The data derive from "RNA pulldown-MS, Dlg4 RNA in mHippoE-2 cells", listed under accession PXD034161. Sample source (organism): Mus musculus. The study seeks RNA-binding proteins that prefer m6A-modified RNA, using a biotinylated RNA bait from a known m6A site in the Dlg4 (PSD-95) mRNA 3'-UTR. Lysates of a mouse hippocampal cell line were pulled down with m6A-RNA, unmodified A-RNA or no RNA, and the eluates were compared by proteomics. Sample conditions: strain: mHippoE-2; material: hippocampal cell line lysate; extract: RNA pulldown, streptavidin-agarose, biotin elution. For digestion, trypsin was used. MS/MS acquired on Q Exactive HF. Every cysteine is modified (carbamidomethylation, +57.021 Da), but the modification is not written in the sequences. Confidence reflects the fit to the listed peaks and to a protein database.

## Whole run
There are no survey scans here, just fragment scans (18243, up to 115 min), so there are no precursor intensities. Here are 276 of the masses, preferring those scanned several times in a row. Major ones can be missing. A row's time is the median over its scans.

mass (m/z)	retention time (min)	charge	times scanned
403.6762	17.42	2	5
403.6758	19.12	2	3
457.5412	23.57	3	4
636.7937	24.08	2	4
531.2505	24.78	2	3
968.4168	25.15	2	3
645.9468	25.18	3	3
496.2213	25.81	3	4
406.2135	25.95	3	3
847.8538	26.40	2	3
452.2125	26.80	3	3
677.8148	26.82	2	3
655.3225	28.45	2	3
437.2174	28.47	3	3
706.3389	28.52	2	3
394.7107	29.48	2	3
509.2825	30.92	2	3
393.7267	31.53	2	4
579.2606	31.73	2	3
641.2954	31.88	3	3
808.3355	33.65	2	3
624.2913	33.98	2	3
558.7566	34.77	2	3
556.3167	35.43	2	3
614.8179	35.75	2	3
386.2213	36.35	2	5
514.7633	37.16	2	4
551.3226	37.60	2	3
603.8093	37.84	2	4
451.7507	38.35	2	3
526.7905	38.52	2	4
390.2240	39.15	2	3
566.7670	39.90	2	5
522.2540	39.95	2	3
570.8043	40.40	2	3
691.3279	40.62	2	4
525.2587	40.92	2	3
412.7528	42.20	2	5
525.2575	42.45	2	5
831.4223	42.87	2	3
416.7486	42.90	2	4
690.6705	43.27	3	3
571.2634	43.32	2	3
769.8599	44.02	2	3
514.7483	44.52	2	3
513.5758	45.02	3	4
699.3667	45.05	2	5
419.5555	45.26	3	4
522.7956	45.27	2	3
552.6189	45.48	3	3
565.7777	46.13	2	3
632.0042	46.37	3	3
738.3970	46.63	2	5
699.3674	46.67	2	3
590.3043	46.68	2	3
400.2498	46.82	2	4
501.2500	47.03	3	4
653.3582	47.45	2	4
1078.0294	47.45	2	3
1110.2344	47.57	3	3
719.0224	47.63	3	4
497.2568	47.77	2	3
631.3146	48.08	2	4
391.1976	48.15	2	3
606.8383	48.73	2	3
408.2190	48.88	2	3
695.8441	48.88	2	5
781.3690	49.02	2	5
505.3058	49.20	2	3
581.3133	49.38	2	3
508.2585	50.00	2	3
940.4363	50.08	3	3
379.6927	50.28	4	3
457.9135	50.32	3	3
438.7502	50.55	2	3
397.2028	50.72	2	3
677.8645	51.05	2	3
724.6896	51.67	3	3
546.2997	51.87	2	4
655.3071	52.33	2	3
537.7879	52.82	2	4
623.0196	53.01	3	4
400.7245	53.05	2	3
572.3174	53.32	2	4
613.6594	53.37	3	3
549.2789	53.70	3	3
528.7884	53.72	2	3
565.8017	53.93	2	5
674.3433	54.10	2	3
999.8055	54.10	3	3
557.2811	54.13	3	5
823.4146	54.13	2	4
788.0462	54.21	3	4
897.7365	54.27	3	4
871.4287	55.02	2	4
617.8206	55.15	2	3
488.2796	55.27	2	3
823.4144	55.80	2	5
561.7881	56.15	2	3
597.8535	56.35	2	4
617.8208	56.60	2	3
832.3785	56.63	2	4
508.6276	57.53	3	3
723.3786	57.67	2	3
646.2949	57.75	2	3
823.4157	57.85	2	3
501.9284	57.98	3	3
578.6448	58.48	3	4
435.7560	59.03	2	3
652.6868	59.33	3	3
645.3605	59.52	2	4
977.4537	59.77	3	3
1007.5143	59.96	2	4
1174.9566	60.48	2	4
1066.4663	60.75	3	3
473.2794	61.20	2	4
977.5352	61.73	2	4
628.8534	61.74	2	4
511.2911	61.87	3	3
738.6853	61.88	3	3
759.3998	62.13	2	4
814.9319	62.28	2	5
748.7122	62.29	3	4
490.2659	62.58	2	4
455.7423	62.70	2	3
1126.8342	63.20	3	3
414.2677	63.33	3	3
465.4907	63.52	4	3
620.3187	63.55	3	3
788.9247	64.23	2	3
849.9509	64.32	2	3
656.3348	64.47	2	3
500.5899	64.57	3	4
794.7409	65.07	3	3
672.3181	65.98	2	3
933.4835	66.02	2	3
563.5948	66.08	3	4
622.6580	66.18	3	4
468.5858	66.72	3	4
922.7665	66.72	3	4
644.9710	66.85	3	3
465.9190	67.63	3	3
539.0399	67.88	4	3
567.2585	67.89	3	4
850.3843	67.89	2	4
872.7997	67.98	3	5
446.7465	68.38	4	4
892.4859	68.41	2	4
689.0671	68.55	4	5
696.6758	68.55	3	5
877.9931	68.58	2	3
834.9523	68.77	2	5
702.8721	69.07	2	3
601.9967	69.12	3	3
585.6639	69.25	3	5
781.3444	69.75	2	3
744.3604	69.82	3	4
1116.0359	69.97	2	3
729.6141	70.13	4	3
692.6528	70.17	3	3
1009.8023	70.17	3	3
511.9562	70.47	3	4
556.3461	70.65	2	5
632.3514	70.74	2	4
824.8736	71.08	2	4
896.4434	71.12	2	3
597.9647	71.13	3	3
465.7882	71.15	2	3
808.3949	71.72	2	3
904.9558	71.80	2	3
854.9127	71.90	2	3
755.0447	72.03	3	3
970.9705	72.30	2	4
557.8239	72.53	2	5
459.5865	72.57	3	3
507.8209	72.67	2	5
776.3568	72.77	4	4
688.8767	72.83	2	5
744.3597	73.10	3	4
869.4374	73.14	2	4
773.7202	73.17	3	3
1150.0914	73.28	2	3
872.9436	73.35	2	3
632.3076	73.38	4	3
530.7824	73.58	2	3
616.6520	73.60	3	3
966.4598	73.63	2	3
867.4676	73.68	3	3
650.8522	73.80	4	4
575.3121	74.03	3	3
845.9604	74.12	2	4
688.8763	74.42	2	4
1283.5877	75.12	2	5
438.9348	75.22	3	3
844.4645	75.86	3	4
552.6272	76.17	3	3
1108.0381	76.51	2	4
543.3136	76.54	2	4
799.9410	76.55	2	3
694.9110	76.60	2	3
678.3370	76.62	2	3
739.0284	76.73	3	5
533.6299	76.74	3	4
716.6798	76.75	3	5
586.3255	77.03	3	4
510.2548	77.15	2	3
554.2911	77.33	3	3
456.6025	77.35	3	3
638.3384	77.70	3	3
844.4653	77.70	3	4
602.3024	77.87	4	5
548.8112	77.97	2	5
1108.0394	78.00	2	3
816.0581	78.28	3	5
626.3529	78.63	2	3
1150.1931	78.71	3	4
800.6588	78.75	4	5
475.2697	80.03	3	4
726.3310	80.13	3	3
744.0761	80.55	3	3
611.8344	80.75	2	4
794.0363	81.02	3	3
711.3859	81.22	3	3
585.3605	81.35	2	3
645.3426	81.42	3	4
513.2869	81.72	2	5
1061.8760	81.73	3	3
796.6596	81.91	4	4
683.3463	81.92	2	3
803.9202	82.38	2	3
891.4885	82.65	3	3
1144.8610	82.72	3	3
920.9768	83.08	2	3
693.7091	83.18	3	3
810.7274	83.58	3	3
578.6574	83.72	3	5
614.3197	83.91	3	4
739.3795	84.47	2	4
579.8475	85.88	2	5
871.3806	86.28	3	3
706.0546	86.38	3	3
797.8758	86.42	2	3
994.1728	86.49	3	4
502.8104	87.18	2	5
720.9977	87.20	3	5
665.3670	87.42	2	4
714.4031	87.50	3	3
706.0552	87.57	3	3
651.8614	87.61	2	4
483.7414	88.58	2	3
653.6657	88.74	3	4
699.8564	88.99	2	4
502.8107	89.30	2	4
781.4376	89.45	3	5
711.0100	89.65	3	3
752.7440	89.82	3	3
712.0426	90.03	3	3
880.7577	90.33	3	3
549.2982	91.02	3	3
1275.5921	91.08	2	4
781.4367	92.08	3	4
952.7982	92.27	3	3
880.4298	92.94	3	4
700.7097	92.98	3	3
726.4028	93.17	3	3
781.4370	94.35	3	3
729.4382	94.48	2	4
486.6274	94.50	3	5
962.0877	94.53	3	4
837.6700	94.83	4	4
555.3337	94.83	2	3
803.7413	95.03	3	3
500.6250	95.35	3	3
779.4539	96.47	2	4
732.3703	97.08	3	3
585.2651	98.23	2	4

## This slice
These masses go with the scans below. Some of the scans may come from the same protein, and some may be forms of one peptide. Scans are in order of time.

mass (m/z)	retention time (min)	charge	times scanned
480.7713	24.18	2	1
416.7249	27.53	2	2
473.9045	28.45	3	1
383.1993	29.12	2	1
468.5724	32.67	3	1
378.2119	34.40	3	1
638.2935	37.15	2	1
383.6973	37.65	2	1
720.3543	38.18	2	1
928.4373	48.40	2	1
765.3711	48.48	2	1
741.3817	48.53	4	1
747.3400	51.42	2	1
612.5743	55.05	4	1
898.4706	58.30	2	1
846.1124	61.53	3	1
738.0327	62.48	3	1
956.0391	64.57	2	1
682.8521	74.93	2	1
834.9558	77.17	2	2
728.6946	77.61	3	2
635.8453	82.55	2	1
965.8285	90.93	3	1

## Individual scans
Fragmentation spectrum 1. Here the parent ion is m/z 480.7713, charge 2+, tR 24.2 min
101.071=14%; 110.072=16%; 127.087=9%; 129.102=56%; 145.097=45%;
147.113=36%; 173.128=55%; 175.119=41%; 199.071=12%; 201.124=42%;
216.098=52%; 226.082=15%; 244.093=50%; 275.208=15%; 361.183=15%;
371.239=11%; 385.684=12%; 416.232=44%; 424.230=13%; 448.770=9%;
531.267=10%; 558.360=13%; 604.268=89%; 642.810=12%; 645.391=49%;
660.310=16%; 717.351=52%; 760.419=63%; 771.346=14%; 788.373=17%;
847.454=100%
Annotation:
- y1 +K, 147.113
- y2 +K, 275.208
- y5 +PSV, 558.360
- y6 +S, 645.391
- y7 +D, 760.419
- y8 +S, 847.454
- y8++, 424.230
- b2 +LS, 201.124
- y1-H2O, 129.102
- a2, 173.128
Match: LSDSPSVKK
Confidence in the match: very high
Other candidates: -
Protein: Polymerase delta-interacting protein 3 (Poldip3, Q8BG81)

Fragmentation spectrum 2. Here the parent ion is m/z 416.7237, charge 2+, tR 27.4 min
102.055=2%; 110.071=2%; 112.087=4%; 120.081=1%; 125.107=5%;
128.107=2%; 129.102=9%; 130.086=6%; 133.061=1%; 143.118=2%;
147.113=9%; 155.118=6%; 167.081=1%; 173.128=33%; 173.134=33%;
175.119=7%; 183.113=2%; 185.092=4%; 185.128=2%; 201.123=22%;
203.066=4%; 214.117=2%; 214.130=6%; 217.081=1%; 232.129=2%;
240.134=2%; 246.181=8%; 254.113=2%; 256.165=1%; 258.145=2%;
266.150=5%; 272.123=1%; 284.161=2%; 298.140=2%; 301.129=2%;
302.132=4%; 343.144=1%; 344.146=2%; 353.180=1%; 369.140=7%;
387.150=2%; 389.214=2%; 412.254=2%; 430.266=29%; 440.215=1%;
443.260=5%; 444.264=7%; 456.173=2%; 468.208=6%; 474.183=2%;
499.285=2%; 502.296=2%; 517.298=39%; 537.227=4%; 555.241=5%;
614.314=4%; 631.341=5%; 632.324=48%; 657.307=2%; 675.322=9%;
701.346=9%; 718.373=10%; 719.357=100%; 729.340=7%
Compared with scan 1, this peptide measures about 128.10 Da lighter. The peaks in common include that scan's b2 and y1. Shifted by that mass: scan 1's y5 to 430.266 (y4 here), y6 to 517.298 (y5 here), y7 to 632.324 (y6 here), y8 to 719.357 (y7 here).
Annotation:
- y1 +K, 147.113
- y2 +V, 246.181
- y4 +PS, 430.266
- y5 +S, 517.298
- y6 +D, 632.324
- y7 +S, 719.357
- b2 +LS, 201.123
- y1-H2O, 129.102
- y1-NH3, 130.086
- y4-H2O, 412.254
- y5-H2O, 499.285
- y6-H2O, 614.314
- y7-H2O, 701.346
- b2-H2O, 183.113
- b3-H2O, 298.140
- a2, 173.128
- int. SP-H2O, 167.081
- int. SP, 185.092
- int. SD, 203.066
- int. SPS-H2O, 254.113
- int. PSV-H2O, 266.150
- int. SPS, 272.123
- int. PSV, 284.161
- int. SDSP, 387.150
Match: LSDSPSVK
Confidence in the match: very high
Other candidates: -
Protein: Polymerase delta-interacting protein 3 (Poldip3, Q8BG81)

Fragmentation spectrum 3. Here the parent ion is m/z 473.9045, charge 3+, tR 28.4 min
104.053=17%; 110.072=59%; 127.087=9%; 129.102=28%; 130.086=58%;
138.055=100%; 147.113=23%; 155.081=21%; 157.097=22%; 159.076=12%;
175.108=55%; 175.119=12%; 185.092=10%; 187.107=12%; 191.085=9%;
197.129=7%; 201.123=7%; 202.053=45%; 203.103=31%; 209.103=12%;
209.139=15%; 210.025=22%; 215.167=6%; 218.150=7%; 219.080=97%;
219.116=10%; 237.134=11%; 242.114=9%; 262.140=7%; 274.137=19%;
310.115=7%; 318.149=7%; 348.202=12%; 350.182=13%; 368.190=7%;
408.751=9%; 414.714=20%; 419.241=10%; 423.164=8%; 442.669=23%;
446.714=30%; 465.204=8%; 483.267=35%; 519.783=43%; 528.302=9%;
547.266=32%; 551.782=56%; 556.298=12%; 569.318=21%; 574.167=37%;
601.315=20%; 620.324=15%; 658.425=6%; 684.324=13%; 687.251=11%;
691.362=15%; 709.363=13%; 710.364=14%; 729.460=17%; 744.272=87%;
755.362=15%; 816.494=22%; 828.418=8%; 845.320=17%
Annotation:
- y1 +R, 175.119
- y5, 547.266
- y5++, 274.137
- y6 +H, 684.324
- y7 +A, 755.362
- y8++ +H, 446.714
- y10++ +PL, 551.782
- y10+++, 368.190
- y11++ +V, 601.315
- b2 +AM(+15.99), 219.080
- b3 +V, 318.149
- y5-CH4SO, 483.267
- y6-CH4SO, 620.324
- y7-CH4SO, 691.362
- y8-CH4SO, 828.418
- y8-CH4SO++, 414.714
- y10-CH4SO++, 519.783
- y11-CH4SO++, 569.318
- b2-CH4SO, 155.081
- a2, 191.085
- int. PLH, 348.202
- int. PLHA, 419.241
- int. PLHAH, 556.298
- imm(M), 104.053
- imm(H), 110.072
Match: AM(+15.99)VPLHAHPAGM(+15.99)R
Confidence in the match: very high
Other candidates: -
Protein: Polymerase delta-interacting protein 3 (Poldip3, Q8BG81)

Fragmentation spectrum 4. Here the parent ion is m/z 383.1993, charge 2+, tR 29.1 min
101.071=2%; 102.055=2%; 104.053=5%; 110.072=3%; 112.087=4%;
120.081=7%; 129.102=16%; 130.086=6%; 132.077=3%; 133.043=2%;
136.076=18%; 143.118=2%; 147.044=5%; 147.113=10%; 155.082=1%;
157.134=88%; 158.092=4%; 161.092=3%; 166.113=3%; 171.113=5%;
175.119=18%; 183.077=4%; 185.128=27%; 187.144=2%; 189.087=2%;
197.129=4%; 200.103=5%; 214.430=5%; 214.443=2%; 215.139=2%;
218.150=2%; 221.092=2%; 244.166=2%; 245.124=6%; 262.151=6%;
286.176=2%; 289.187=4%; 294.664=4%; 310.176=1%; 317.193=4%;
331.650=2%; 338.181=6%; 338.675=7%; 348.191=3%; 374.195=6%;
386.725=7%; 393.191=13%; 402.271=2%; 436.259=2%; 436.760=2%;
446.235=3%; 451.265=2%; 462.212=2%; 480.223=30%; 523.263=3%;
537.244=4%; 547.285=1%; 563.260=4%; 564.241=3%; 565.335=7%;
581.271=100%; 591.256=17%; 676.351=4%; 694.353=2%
Annotation:
- y1 +R, 175.119
- y2 +S, 262.151
- y3 +M, 393.191
- y4 +S, 480.223
- y5 +T, 581.271
- y6 +L, 694.353
- b2 +AL, 185.128
- b3 +T, 286.176
- y1-NH3, 158.092
- y2-NH3, 245.124
- y4-H2O, 462.212
- y5-H2O, 563.260
- y5-NH3, 564.241
- y6-H2O, 676.351
- y6-H2O++, 338.675
- a2, 157.134
- p-H2O++, 374.195
- int. TS-CO, 161.092
- int. LT-CO, 187.144
- int. TS, 189.087
- int. LT-H2O, 197.129
- int. LT, 215.139
- imm(M), 104.053
- imm(R-NH3), 112.087
Match: ALTSMSR
Confidence in the match: very high
Other candidates: -
Protein: Polymerase delta-interacting protein 3 (Poldip3, Q8BG81)

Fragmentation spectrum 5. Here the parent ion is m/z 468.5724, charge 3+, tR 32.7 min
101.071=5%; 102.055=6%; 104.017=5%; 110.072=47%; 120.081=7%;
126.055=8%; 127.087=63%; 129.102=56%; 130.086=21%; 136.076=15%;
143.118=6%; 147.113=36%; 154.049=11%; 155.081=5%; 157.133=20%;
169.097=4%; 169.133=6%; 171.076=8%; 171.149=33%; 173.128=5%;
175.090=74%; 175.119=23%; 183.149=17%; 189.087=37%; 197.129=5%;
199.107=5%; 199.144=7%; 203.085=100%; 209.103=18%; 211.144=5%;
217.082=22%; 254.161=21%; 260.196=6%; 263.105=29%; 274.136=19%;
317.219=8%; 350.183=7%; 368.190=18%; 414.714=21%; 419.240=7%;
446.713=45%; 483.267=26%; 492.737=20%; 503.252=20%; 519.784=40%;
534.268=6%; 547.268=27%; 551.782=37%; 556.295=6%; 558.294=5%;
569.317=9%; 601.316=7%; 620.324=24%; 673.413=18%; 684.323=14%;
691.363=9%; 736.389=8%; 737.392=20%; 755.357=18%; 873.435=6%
Relative to scan 3, the neutral mass is about 16.00 Da lighter. The peaks in common include that scan's y5, y5++, y6, y7, y8++, y10++, y10+++ and y11++. Moved by the same mass: that scan's b2 to 203.085.
Annotation:
- y1 +R, 175.119
- y5, 547.268
- y5++, 274.136
- y6 +H, 684.323
- y7 +A, 755.357
- y8++ +H, 446.713
- y9++ +L, 503.252
- y10++ +P, 551.782
- y10+++, 368.190
- y11++ +V, 601.316
- b2 +AM, 203.085
- y5-CH4SO, 483.267
- y6-CH4SO, 620.324
- y7-CH4SO, 691.363
- y8-CH4SO++, 414.714
- y10-CH4SO++, 519.784
- y11-CH4SO++, 569.317
- a2, 175.090
- int. PLHA, 419.240
- int. PLHAH, 556.295
- imm(H), 110.072
Match: AMVPLHAHPAGM(+15.99)R
Confidence in the match: very high
Other candidates: -
Protein: Polymerase delta-interacting protein 3 (Poldip3, Q8BG81)

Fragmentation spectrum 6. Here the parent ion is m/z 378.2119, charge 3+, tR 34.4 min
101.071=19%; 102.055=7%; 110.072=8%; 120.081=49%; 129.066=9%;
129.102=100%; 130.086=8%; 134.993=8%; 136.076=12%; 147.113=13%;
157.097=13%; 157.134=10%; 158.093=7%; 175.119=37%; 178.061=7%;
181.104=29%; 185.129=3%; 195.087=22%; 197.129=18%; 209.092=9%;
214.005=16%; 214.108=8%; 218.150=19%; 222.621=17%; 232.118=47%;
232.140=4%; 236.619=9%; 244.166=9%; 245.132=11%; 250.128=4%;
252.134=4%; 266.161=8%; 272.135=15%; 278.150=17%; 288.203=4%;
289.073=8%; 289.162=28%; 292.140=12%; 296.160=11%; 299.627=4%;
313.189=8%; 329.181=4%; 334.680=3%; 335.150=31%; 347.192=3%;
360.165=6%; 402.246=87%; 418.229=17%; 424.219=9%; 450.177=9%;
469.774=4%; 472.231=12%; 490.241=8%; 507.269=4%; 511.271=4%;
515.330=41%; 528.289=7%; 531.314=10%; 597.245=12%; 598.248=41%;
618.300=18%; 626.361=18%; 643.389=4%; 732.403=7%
Annotation:
- y1 +R, 175.119
- y2 +N, 289.162
- y3 +L, 402.246
- y4 +I, 515.330
- y5 +Q, 643.389
- y8++ +PPT, 469.774
- b2 +GH, 195.087
- b3 +P, 292.140
- b5 +PT, 490.241
- b6 +Q, 618.300
- y1-NH3, 158.093
- y2-NH3, 272.135
- y5-NH3, 626.361
- b5-H2O, 472.231
- b5-H2O++, 236.619
- int. PPT-H2O, 278.150
- int. PPT, 296.160
- int. PPTQ, 424.219
- imm(Q), 101.071
- imm(H), 110.072
Match: GHPPTQILNR
Confidence in the match: very high
Other candidates: -
Protein: OTU domain-containing protein 4 (Otud4, B2RRE7)

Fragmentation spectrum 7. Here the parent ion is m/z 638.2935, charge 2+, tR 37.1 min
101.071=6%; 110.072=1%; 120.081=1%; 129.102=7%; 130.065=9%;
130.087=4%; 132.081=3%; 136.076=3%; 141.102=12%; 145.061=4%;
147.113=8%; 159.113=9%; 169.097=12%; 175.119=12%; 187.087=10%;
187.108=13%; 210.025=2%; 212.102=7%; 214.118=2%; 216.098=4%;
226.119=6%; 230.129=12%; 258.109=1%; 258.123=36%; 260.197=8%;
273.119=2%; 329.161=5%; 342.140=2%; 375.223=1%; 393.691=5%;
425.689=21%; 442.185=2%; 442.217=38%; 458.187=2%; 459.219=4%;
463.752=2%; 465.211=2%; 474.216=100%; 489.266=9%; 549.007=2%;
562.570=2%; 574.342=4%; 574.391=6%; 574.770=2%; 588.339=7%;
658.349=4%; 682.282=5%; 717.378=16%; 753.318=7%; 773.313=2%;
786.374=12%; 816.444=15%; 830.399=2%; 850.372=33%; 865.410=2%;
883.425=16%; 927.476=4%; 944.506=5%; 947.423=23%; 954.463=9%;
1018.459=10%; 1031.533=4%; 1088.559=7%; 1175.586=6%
Annotation:
- y1 +R, 175.119
- y6, 682.282
- y7 +A, 753.318
- y8 +P, 850.372
- y8++, 425.689
- y9 +P, 947.423
- y9++, 474.216
- y10 +A, 1018.459
- b2 +AW, 258.123
- b3 +A, 329.161
- y2-NH3, 273.119
- y8-CH4SO, 786.374
- y8-CH4SO++, 393.691
- y9-CH4SO, 883.425
- y9-CH4SO++, 442.217
- y9-H2O++, 465.211
- y10-CH4SO, 954.463
- a2, 230.129
- int. AP-CO, 141.102
- int. AP, 169.097
Match: AWAPPASSM(+15.99)ADR
Confidence in the match: very high
Other candidates: -
Protein: Synaptopodin (Synpo, Q8CC35)

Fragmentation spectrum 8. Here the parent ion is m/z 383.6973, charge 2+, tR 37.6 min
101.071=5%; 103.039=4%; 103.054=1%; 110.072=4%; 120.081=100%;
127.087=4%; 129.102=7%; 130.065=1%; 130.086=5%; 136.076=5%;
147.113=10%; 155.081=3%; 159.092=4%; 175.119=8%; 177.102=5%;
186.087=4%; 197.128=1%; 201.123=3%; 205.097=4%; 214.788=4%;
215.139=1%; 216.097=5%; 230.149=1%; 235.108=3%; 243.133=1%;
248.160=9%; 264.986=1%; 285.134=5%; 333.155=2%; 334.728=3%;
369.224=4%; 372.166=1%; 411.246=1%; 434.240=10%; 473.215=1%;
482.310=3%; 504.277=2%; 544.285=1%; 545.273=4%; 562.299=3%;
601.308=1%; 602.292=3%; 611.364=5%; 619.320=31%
Annotation: none made
Match: unidentified

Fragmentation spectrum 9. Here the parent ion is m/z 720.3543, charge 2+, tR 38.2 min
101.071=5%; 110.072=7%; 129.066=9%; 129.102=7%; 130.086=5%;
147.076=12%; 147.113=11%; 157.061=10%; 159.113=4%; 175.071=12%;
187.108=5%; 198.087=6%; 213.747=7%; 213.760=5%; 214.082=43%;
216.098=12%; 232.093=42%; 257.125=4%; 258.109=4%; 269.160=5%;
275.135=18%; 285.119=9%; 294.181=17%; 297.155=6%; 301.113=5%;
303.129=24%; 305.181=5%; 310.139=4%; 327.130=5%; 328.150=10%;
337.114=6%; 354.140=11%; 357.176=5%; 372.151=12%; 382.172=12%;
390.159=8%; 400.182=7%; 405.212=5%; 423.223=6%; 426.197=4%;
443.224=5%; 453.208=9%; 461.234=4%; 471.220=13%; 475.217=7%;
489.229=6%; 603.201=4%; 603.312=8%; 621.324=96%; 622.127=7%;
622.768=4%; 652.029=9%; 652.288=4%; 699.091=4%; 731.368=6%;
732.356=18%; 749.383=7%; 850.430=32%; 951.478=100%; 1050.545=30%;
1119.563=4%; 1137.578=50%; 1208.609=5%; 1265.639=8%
Annotation:
- y1 +K, 147.113
- y2 +F, 294.181
- y3 +E, 423.223
- y5 +PT, 621.324
- y6 +Q, 749.383
- y7 +T, 850.430
- y8 +T, 951.478
- y9 +V, 1050.545
- y10 +S, 1137.578
- y11 +A, 1208.609
- y12 +G, 1265.639
- b2 +SS, 175.071
- b3 +G, 232.093
- b4 +A, 303.129
- b5 +S, 390.159
- b6 +V, 489.229
- y1-H2O, 129.102
- y1-NH3, 130.086
- y3-H2O, 405.212
- y5-H2O, 603.312
- y6-H2O, 731.368
- y6-NH3, 732.356
- y10-H2O, 1119.563
- b2-H2O, 157.061
- b3-H2O, 214.082
- b4-H2O, 285.119
- b5-H2O, 372.151
- b6-H2O, 471.220
- a2, 147.076
- a4, 275.135
- a6, 461.234
- int. GA, 129.066
- int. SV-CO, 159.113
- int. SV, 187.108
- int. SGA-H2O, 198.087
- int. SGA, 216.098
- int. PTE-H2O, 310.139
- int. PTE, 328.150
- int. PTEF, 475.217
- imm(Q), 101.071
Match: SSGASVTTQPTEFK
Confidence in the match: very high
Other candidates: -
Protein: Polymerase delta-interacting protein 3 (Poldip3, Q8BG81)

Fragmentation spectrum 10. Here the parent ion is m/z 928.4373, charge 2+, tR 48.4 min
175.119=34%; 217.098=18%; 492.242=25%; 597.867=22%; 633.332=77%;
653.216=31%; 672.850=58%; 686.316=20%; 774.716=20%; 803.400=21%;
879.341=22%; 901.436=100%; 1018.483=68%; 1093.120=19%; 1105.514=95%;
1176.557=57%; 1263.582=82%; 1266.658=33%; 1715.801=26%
Annotation:
- y1 +R, 175.119
- y4 +TTD, 492.242
- y10, 1018.483
- y11 +S, 1105.514
- y12 +A, 1176.557
- y13 +S, 1263.582
- b2-H2O, 217.098
Match: FSASSLSASGPESGVTTDR
Confidence in the match: high
Other candidates: -
Protein: ETS translocation variant 3 (Etv3, Q8R4Z4)

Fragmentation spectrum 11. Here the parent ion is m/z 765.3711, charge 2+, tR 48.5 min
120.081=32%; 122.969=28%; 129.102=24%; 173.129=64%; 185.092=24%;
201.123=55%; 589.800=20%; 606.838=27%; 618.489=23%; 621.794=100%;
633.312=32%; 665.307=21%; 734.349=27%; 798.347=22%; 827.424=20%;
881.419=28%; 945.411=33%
Annotation:
- y7, 798.347
- y8 +F, 945.411
- y11++ +PSI, 621.794
- y12++ +S, 665.307
- b2 +SI, 201.123
- y1-H2O, 129.102
- y7-CH4SO, 734.349
- y8-CH4SO, 881.419
- y12-CH4SO++, 633.312
- a2, 173.129
- int. SP, 185.092
- imm(F), 120.081
Match: SISPSIFGGM(+15.99)DM(+15.99)KK
Confidence in the match: high
Other candidates: -
Protein: DNA replication licensing factor MCM5 (Mcm5, P49718)

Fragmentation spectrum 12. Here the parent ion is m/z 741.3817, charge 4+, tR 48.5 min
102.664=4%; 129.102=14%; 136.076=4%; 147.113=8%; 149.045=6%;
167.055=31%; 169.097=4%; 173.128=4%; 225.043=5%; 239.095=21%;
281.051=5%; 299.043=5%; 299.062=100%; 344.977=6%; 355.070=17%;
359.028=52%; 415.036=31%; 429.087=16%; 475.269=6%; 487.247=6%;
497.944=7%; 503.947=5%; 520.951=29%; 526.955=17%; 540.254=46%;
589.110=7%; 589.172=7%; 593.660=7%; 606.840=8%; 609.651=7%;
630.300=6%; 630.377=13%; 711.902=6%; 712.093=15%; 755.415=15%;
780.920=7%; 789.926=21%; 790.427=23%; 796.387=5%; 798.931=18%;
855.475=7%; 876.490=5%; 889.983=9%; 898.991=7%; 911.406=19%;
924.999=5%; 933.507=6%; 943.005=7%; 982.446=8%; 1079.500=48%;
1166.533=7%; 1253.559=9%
Annotation:
- y1 +K, 147.113
- y7, 796.387
- y8 +D, 911.406
- y9 +A, 982.446
- y10 +P, 1079.500
- y10++, 540.254
- y11 +S, 1166.533
- y12 +S, 1253.559
- b14++, 711.902
- b15++ +S, 755.415
- b15+++, 503.947
- b16++ +S, 798.931
- b17++ +I, 855.475
- b18++ +S, 898.991
- y1-H2O, 129.102
- b16-H2O++, 789.926
- b16-NH3++, 790.427
- b18-H2O++, 889.983
- b19-H2O++, 933.507
- imm(Y), 136.076
Match: KPPRPGAPGHLSNLSSISSPADSYNEGVK
Confidence in the match: high
Other candidates: -
Protein: Focal adhesion kinase 1 (Ptk2, P34152)

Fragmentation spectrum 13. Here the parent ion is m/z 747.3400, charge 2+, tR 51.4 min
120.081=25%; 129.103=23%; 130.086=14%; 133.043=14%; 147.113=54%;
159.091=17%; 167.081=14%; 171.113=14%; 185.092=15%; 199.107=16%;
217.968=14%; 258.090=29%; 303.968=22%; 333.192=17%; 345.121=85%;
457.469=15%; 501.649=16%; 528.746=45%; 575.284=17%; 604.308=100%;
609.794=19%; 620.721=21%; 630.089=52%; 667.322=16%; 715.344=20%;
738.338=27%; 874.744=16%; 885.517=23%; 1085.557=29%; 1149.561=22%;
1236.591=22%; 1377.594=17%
Annotation:
- y1 +K, 147.113
- y2 +W, 333.192
- y5 +PSS, 604.308
- y10, 1149.561
- y10++, 575.284
- y11 +S, 1236.591
- y12++ +P, 667.322
- b2 +CP, 258.090
- b3 +S, 345.121
- y1-H2O, 129.103
- y1-NH3, 130.086
- y10-CH4SO, 1085.557
- y11-H2O++, 609.794
- a1, 133.043
- p-CH4SO++, 715.344
- p-H2O++, 738.338
- int. PS-H2O, 167.081
- int. PT-CO, 171.113
- int. PS, 185.092
- int. PT, 199.107
- imm(W), 159.091
Match: CPSPTM(+15.99)SLPSSWK
Confidence in the match: very high
Other candidates: -
Protein: Synaptopodin (Synpo, Q8CC35)

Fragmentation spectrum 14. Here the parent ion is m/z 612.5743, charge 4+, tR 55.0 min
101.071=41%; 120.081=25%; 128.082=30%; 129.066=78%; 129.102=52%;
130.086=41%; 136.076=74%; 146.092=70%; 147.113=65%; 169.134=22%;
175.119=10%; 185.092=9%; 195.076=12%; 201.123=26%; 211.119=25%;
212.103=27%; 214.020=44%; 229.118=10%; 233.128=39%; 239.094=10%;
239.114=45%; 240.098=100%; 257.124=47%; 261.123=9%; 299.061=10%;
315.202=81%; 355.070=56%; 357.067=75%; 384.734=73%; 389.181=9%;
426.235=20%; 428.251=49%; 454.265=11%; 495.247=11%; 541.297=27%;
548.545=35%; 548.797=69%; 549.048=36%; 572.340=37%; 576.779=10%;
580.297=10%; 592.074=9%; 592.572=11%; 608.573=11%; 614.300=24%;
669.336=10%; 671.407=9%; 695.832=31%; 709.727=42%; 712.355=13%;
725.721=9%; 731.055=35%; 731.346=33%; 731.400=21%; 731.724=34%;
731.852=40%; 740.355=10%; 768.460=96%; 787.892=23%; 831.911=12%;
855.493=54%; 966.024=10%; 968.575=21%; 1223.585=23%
Annotation:
- y1 +K, 147.113
- y3 +PA, 315.202
- y5 +KE, 572.340
- y6 +V, 671.407
- y7 +P, 768.460
- y7++, 384.734
- y8 +S, 855.493
- y8++, 428.251
- y9 +L, 968.575
- y17++, 966.024
- y19+++ +PY, 731.055
- y19++++, 548.545
- b2 +QQ, 257.124
- b12++, 740.355
- y1-H2O, 129.102
- y1-NH3, 130.086
- y2-NH3, 201.123
- y4-H2O, 426.235
- b2-H2O, 239.114
- b2-NH3, 240.098
- b10-H2O++, 614.300
- b11-H2O++, 695.832
- b12-H2O++, 731.346
- b13-H2O++, 787.892
- a1, 101.071
- int. PS, 185.092
- int. PY-CO, 233.128
- int. PY, 261.123
- int. QPY, 389.181
- int. PVKE, 454.265
- imm(Y), 136.076
- y19++++ isotope, 548.797
- y19++++ 2nd isotope, 549.048
- b12-H2O++ isotope, 731.852
Match: QQPYQM(+15.99)RPSLYALSPVKEPAK
Confidence in the match: high
Other candidates: -
Protein: Synaptopodin (Synpo, Q8CC35)

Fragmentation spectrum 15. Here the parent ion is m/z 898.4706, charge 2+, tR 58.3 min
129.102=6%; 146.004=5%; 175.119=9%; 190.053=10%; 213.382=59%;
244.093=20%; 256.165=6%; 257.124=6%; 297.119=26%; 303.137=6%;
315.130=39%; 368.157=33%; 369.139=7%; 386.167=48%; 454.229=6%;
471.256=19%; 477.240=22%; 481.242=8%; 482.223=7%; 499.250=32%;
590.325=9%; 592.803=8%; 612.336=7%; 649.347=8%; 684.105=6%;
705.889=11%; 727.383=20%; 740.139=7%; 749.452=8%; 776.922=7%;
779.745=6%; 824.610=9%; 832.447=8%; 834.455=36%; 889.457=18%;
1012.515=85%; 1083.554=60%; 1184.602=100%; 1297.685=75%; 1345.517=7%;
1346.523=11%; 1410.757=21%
Annotation:
- y1 +R, 175.119
- y4 +SQS, 477.240
- y5 +L, 590.325
- y6 +H, 727.383
- y9 +N(+0.98)GL, 1012.515
- y10 +A, 1083.554
- y11 +T, 1184.602
- y11++, 592.803
- y12 +L, 1297.685
- y12++, 649.347
- y13 +L, 1410.757
- y13++, 705.889
- y15++ +AA, 776.922
- b2 +EN, 244.093
- b3 +A, 315.130
- b4 +A, 386.167
- b5 +L, 499.250
- b6 +L, 612.336
- b3-H2O, 297.119
- b4-H2O, 368.157
- b4-NH3, 369.139
- b5-H2O, 481.242
- b5-NH3, 482.223
- a5, 471.256
- p-H2O++, 889.457
- int. AAL, 256.165
- int. NAA, 257.124
Match: ENAALLTAN(+0.98)GLHLSQSR
Confidence in the match: high
Other candidates: -
Protein: Synaptopodin (Synpo, Q8CC35)

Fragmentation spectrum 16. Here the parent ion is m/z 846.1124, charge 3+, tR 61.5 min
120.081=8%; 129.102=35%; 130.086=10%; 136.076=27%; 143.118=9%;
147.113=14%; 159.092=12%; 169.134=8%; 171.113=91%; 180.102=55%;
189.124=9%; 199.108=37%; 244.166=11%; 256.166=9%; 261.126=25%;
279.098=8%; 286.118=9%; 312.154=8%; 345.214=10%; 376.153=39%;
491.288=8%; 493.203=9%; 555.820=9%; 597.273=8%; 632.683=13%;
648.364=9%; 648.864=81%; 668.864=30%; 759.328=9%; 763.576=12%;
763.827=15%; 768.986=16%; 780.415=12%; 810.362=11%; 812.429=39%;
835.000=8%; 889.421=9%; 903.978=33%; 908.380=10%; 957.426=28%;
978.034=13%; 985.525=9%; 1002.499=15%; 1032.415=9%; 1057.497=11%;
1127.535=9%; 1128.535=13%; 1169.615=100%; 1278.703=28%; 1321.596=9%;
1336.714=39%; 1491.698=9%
Annotation:
- y1 +K, 147.113
- y3 +PT, 345.214
- y10++, 555.820
- y12 +PE, 1336.714
- y12++, 668.864
- y16++, 903.978
- y21++, 1169.615
- y22+++ +P, 812.429
- b2 +TP, 199.108
- y1-H2O, 129.102
- y1-NH3, 130.086
- a2, 171.113
- imm(Y), 136.076
Match: TPPASLYHGYLPENGVLRPEPTK
Confidence in the match: high
Other candidates: -
Protein: Synaptopodin (Synpo, Q8CC35)

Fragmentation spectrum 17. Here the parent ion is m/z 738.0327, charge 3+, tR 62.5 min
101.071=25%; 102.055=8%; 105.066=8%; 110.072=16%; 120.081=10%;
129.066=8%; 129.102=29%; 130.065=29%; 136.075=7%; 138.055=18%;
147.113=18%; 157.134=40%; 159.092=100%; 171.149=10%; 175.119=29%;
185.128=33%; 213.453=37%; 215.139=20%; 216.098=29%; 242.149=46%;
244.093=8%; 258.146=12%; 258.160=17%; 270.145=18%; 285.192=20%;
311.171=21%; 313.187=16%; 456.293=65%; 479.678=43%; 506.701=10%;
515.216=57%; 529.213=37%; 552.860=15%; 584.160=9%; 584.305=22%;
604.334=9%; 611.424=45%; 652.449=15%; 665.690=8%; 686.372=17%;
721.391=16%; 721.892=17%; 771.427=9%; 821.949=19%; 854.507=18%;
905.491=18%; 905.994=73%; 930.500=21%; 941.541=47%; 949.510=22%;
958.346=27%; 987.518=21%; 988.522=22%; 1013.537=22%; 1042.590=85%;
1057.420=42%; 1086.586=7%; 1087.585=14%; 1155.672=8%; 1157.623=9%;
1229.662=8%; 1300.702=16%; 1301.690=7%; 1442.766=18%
Annotation:
- y1 +R, 175.119
- y5, 611.424
- y7 +DQ, 854.507
- y8 +S, 941.541
- y9 +T, 1042.590
- y10 +I, 1155.672
- b8, 958.346
- b8++, 479.678
- b9 +V, 1057.420
- b9++, 529.213
- imm(Q), 101.071
- imm(H), 110.072
Match: CNLHM(+15.99)N(+0.98)GNVITSDQPILLR
Confidence in the match: low
Other candidates: CNLHM(+15.99)NGN(+0.98)VITSDQPILLR (very low); CN(+0.98)LHM(+15.99)NGNVITSDQPILLR (very low)
These differ only in where the modification sits.
Protein: Polymerase delta-interacting protein 3 (Poldip3, Q8BG81)

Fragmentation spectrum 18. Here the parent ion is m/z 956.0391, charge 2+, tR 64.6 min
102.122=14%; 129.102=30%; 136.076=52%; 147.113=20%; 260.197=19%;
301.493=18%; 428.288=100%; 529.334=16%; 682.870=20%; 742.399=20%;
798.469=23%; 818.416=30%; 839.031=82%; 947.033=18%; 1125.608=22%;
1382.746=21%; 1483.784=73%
Annotation:
- y1 +K, 147.113
- y2 +L, 260.197
- y4 +PA, 428.288
- y5 +T, 529.334
- b8, 818.416
- b11 +PPI, 1125.608
- b14 +GTV, 1382.746
- b15 +T, 1483.784
- b15++, 742.399
- y1-H2O, 129.102
- b14-H2O++, 682.870
- p-H2O++, 947.033
Match: RSPAAFTSPPIGTVTPALK
Confidence in the match: high
Other candidates: -
Protein: Polymerase delta-interacting protein 3 (Poldip3, Q8BG81)

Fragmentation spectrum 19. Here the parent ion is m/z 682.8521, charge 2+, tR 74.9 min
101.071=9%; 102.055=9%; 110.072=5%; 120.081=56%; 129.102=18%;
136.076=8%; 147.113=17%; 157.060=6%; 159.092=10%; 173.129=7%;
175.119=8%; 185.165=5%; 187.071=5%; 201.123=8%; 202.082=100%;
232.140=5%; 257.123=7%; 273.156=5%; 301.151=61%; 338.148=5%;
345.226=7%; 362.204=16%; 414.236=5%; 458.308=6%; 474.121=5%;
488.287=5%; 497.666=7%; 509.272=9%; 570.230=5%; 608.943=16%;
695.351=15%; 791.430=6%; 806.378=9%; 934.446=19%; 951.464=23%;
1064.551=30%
Annotation:
- y1 +K, 147.113
- y3 +SQ, 362.204
- y4 +F, 509.272
- y5 +W, 695.351
- y7 +QQ, 951.464
- y8 +I, 1064.551
- b2 +SN, 202.082
- b3 +V, 301.151
- b4 +I, 414.236
- y1-H2O, 129.102
- y6-NH3, 806.378
- y7-NH3, 934.446
- a3, 273.156
- int. QQ, 257.123
- imm(Q), 101.071
- imm(F), 120.081
- imm(W), 159.092
Match: SNVIQQWFSQK
Confidence in the match: very high
Other candidates: -
Protein: CD109 antigen (Cd109, Q8R422)

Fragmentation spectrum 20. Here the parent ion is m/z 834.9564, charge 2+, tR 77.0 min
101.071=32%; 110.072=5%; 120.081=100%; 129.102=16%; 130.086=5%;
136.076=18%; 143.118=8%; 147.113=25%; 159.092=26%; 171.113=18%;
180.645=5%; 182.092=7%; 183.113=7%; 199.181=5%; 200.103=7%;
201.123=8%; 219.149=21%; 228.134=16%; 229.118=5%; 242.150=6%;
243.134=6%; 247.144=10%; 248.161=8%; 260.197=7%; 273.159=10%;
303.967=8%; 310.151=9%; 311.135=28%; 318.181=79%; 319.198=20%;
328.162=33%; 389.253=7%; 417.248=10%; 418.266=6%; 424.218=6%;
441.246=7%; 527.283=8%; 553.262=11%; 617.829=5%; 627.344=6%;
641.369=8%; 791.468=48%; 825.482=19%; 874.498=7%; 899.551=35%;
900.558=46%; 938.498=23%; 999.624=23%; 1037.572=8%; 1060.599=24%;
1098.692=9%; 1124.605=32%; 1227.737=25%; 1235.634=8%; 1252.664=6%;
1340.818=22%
Annotation:
- y1 +K, 147.113
- y2 +T, 248.161
- y3 +A, 319.198
- y4 +V, 418.266
- y7 +PYL, 791.468
- y8 +M(+15.99), 938.498
- y9 +V, 1037.572
- y10 +S, 1124.605
- y11 +Q, 1252.664
- b2 +GI, 171.113
- b3 +F, 318.181
- b4 +V, 417.248
- y1-H2O, 129.102
- y1-NH3, 130.086
- y8-CH4SO, 874.498
- y10-CH4SO, 1060.599
- y11-NH3, 1235.634
- y11-H2O++, 617.829
- a2, 143.118
- a4, 389.253
- int. FV-CO, 219.149
- int. VQ, 228.134
- int. FV, 247.144
- imm(Q), 101.071
- imm(F), 120.081
- imm(Y), 136.076
Match: GIFVQSVM(+15.99)PYLVATK
Confidence in the match: very high
Other candidates: -
Protein: Very-long-chain 3-oxoacyl-CoA reductase (Hsd17b12, O70503)

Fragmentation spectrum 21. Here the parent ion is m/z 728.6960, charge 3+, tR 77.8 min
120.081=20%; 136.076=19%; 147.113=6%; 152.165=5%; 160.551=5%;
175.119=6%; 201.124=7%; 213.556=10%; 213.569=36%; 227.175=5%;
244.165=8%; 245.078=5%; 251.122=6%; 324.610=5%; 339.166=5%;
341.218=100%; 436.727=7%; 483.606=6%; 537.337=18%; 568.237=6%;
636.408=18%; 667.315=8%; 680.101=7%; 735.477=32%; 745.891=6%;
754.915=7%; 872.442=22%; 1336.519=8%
Annotation:
- y1 +K, 147.113
- y2 +P, 244.165
- y3 +P, 341.218
- y5 +PV, 537.337
- y6 +V, 636.408
- y7 +V, 735.477
- b11, 1336.519
- b3-NH3, 339.166
- int. DE, 245.078
- imm(Y), 136.076
Match: QNLYDLDEDDDIVVPVPPK
Confidence in the match: high
Other candidates: -
Protein: Polymerase delta-interacting protein 3 (Poldip3, Q8BG81)

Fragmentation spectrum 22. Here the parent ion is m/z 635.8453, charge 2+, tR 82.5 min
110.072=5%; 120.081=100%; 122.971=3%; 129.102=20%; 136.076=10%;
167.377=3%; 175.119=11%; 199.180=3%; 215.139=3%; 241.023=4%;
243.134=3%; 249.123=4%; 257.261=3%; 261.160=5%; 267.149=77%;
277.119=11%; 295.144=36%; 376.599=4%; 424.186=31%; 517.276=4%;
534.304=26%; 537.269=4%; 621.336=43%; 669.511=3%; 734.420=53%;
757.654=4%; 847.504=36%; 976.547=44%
Annotation:
- y1 +R, 175.119
- y4 +PVY, 534.304
- y5 +S, 621.336
- y6 +L, 734.420
- y7 +I, 847.504
- y8 +E, 976.547
- b2 +FF, 295.144
- b3 +E, 424.186
- b4 +I, 537.269
- y4-NH3, 517.276
- a2, 267.149
- int. EI-CO, 215.139
- int. EI, 243.134
- int. FE-CO, 249.123
- int. FE, 277.119
- imm(F), 120.081
- imm(Y), 136.076
Match: FFEILSPVYR
Confidence in the match: very high
Other candidates: -
Protein: Focal adhesion kinase 1 (Ptk2, P34152)

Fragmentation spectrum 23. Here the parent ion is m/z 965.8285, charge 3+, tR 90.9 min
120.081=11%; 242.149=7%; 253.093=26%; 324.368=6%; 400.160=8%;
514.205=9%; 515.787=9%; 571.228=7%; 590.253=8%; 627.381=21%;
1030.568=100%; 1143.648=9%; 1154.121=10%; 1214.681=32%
Annotation: none made
Match: not identified

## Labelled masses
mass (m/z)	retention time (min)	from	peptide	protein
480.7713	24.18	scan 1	LSDSPSVKK	Poldip3
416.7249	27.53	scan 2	LSDSPSVK	Poldip3
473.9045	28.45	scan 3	AM(+15.99)VPLHAHPAGM(+15.99)R	Poldip3
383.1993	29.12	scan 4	ALTSMSR	Poldip3
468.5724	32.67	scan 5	AMVPLHAHPAGM(+15.99)R	Poldip3
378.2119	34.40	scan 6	GHPPTQILNR	Otud4
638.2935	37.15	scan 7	AWAPPASSM(+15.99)ADR	Synpo
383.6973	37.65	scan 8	unknown	-
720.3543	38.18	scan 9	SSGASVTTQPTEFK	Poldip3
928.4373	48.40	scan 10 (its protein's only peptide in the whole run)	FSASSLSASGPESGVTTDR	Etv3 (rests on one peptide)
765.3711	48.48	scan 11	SISPSIFGGM(+15.99)DM(+15.99)KK	Mcm5
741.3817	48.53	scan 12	KPPRPGAPGHLSNLSSISSPADSYNEGVK	Ptk2
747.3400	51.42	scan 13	CPSPTM(+15.99)SLPSSWK	Synpo
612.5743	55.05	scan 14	QQPYQM(+15.99)RPSLYALSPVKEPAK	Synpo
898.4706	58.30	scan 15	ENAALLTAN(+0.98)GLHLSQSR	Synpo
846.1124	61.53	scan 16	TPPASLYHGYLPENGVLRPEPTK	Synpo
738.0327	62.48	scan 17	CNLHM(+15.99)N(+0.98)GNVITSDQPILLR (site uncertain)	Poldip3
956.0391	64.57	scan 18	RSPAAFTSPPIGTVTPALK	Poldip3
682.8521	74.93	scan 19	SNVIQQWFSQK	Cd109
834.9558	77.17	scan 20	GIFVQSVM(+15.99)PYLVATK	Hsd17b12
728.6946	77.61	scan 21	QNLYDLDEDDDIVVPVPPK	Poldip3
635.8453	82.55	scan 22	FFEILSPVYR	Ptk2
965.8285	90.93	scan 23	unknown	-

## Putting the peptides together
- Scans 1, 2, 3, 4, 5, 9, 17, 18 and 21: 8 peptides of Polymerase delta-interacting protein 3 (Poldip3, Q8BG81). These scans cover residues 126-144, 156-168, 179-197, 249-255, 346-373 and 404-417 of its 420 residues.
- Scans 7, 13, 14, 15 and 16: 5 peptides of Synaptopodin (Synpo, Q8CC35). These scans cover residues 271-287, 500-511, 738-750 and 769-812 of its 929 residues.
- Scans 12 and 22: 2 peptides of Focal adhesion kinase 1 (Ptk2, P34152). These scans cover residues 243-252 and 875-903 of its 1052 residues.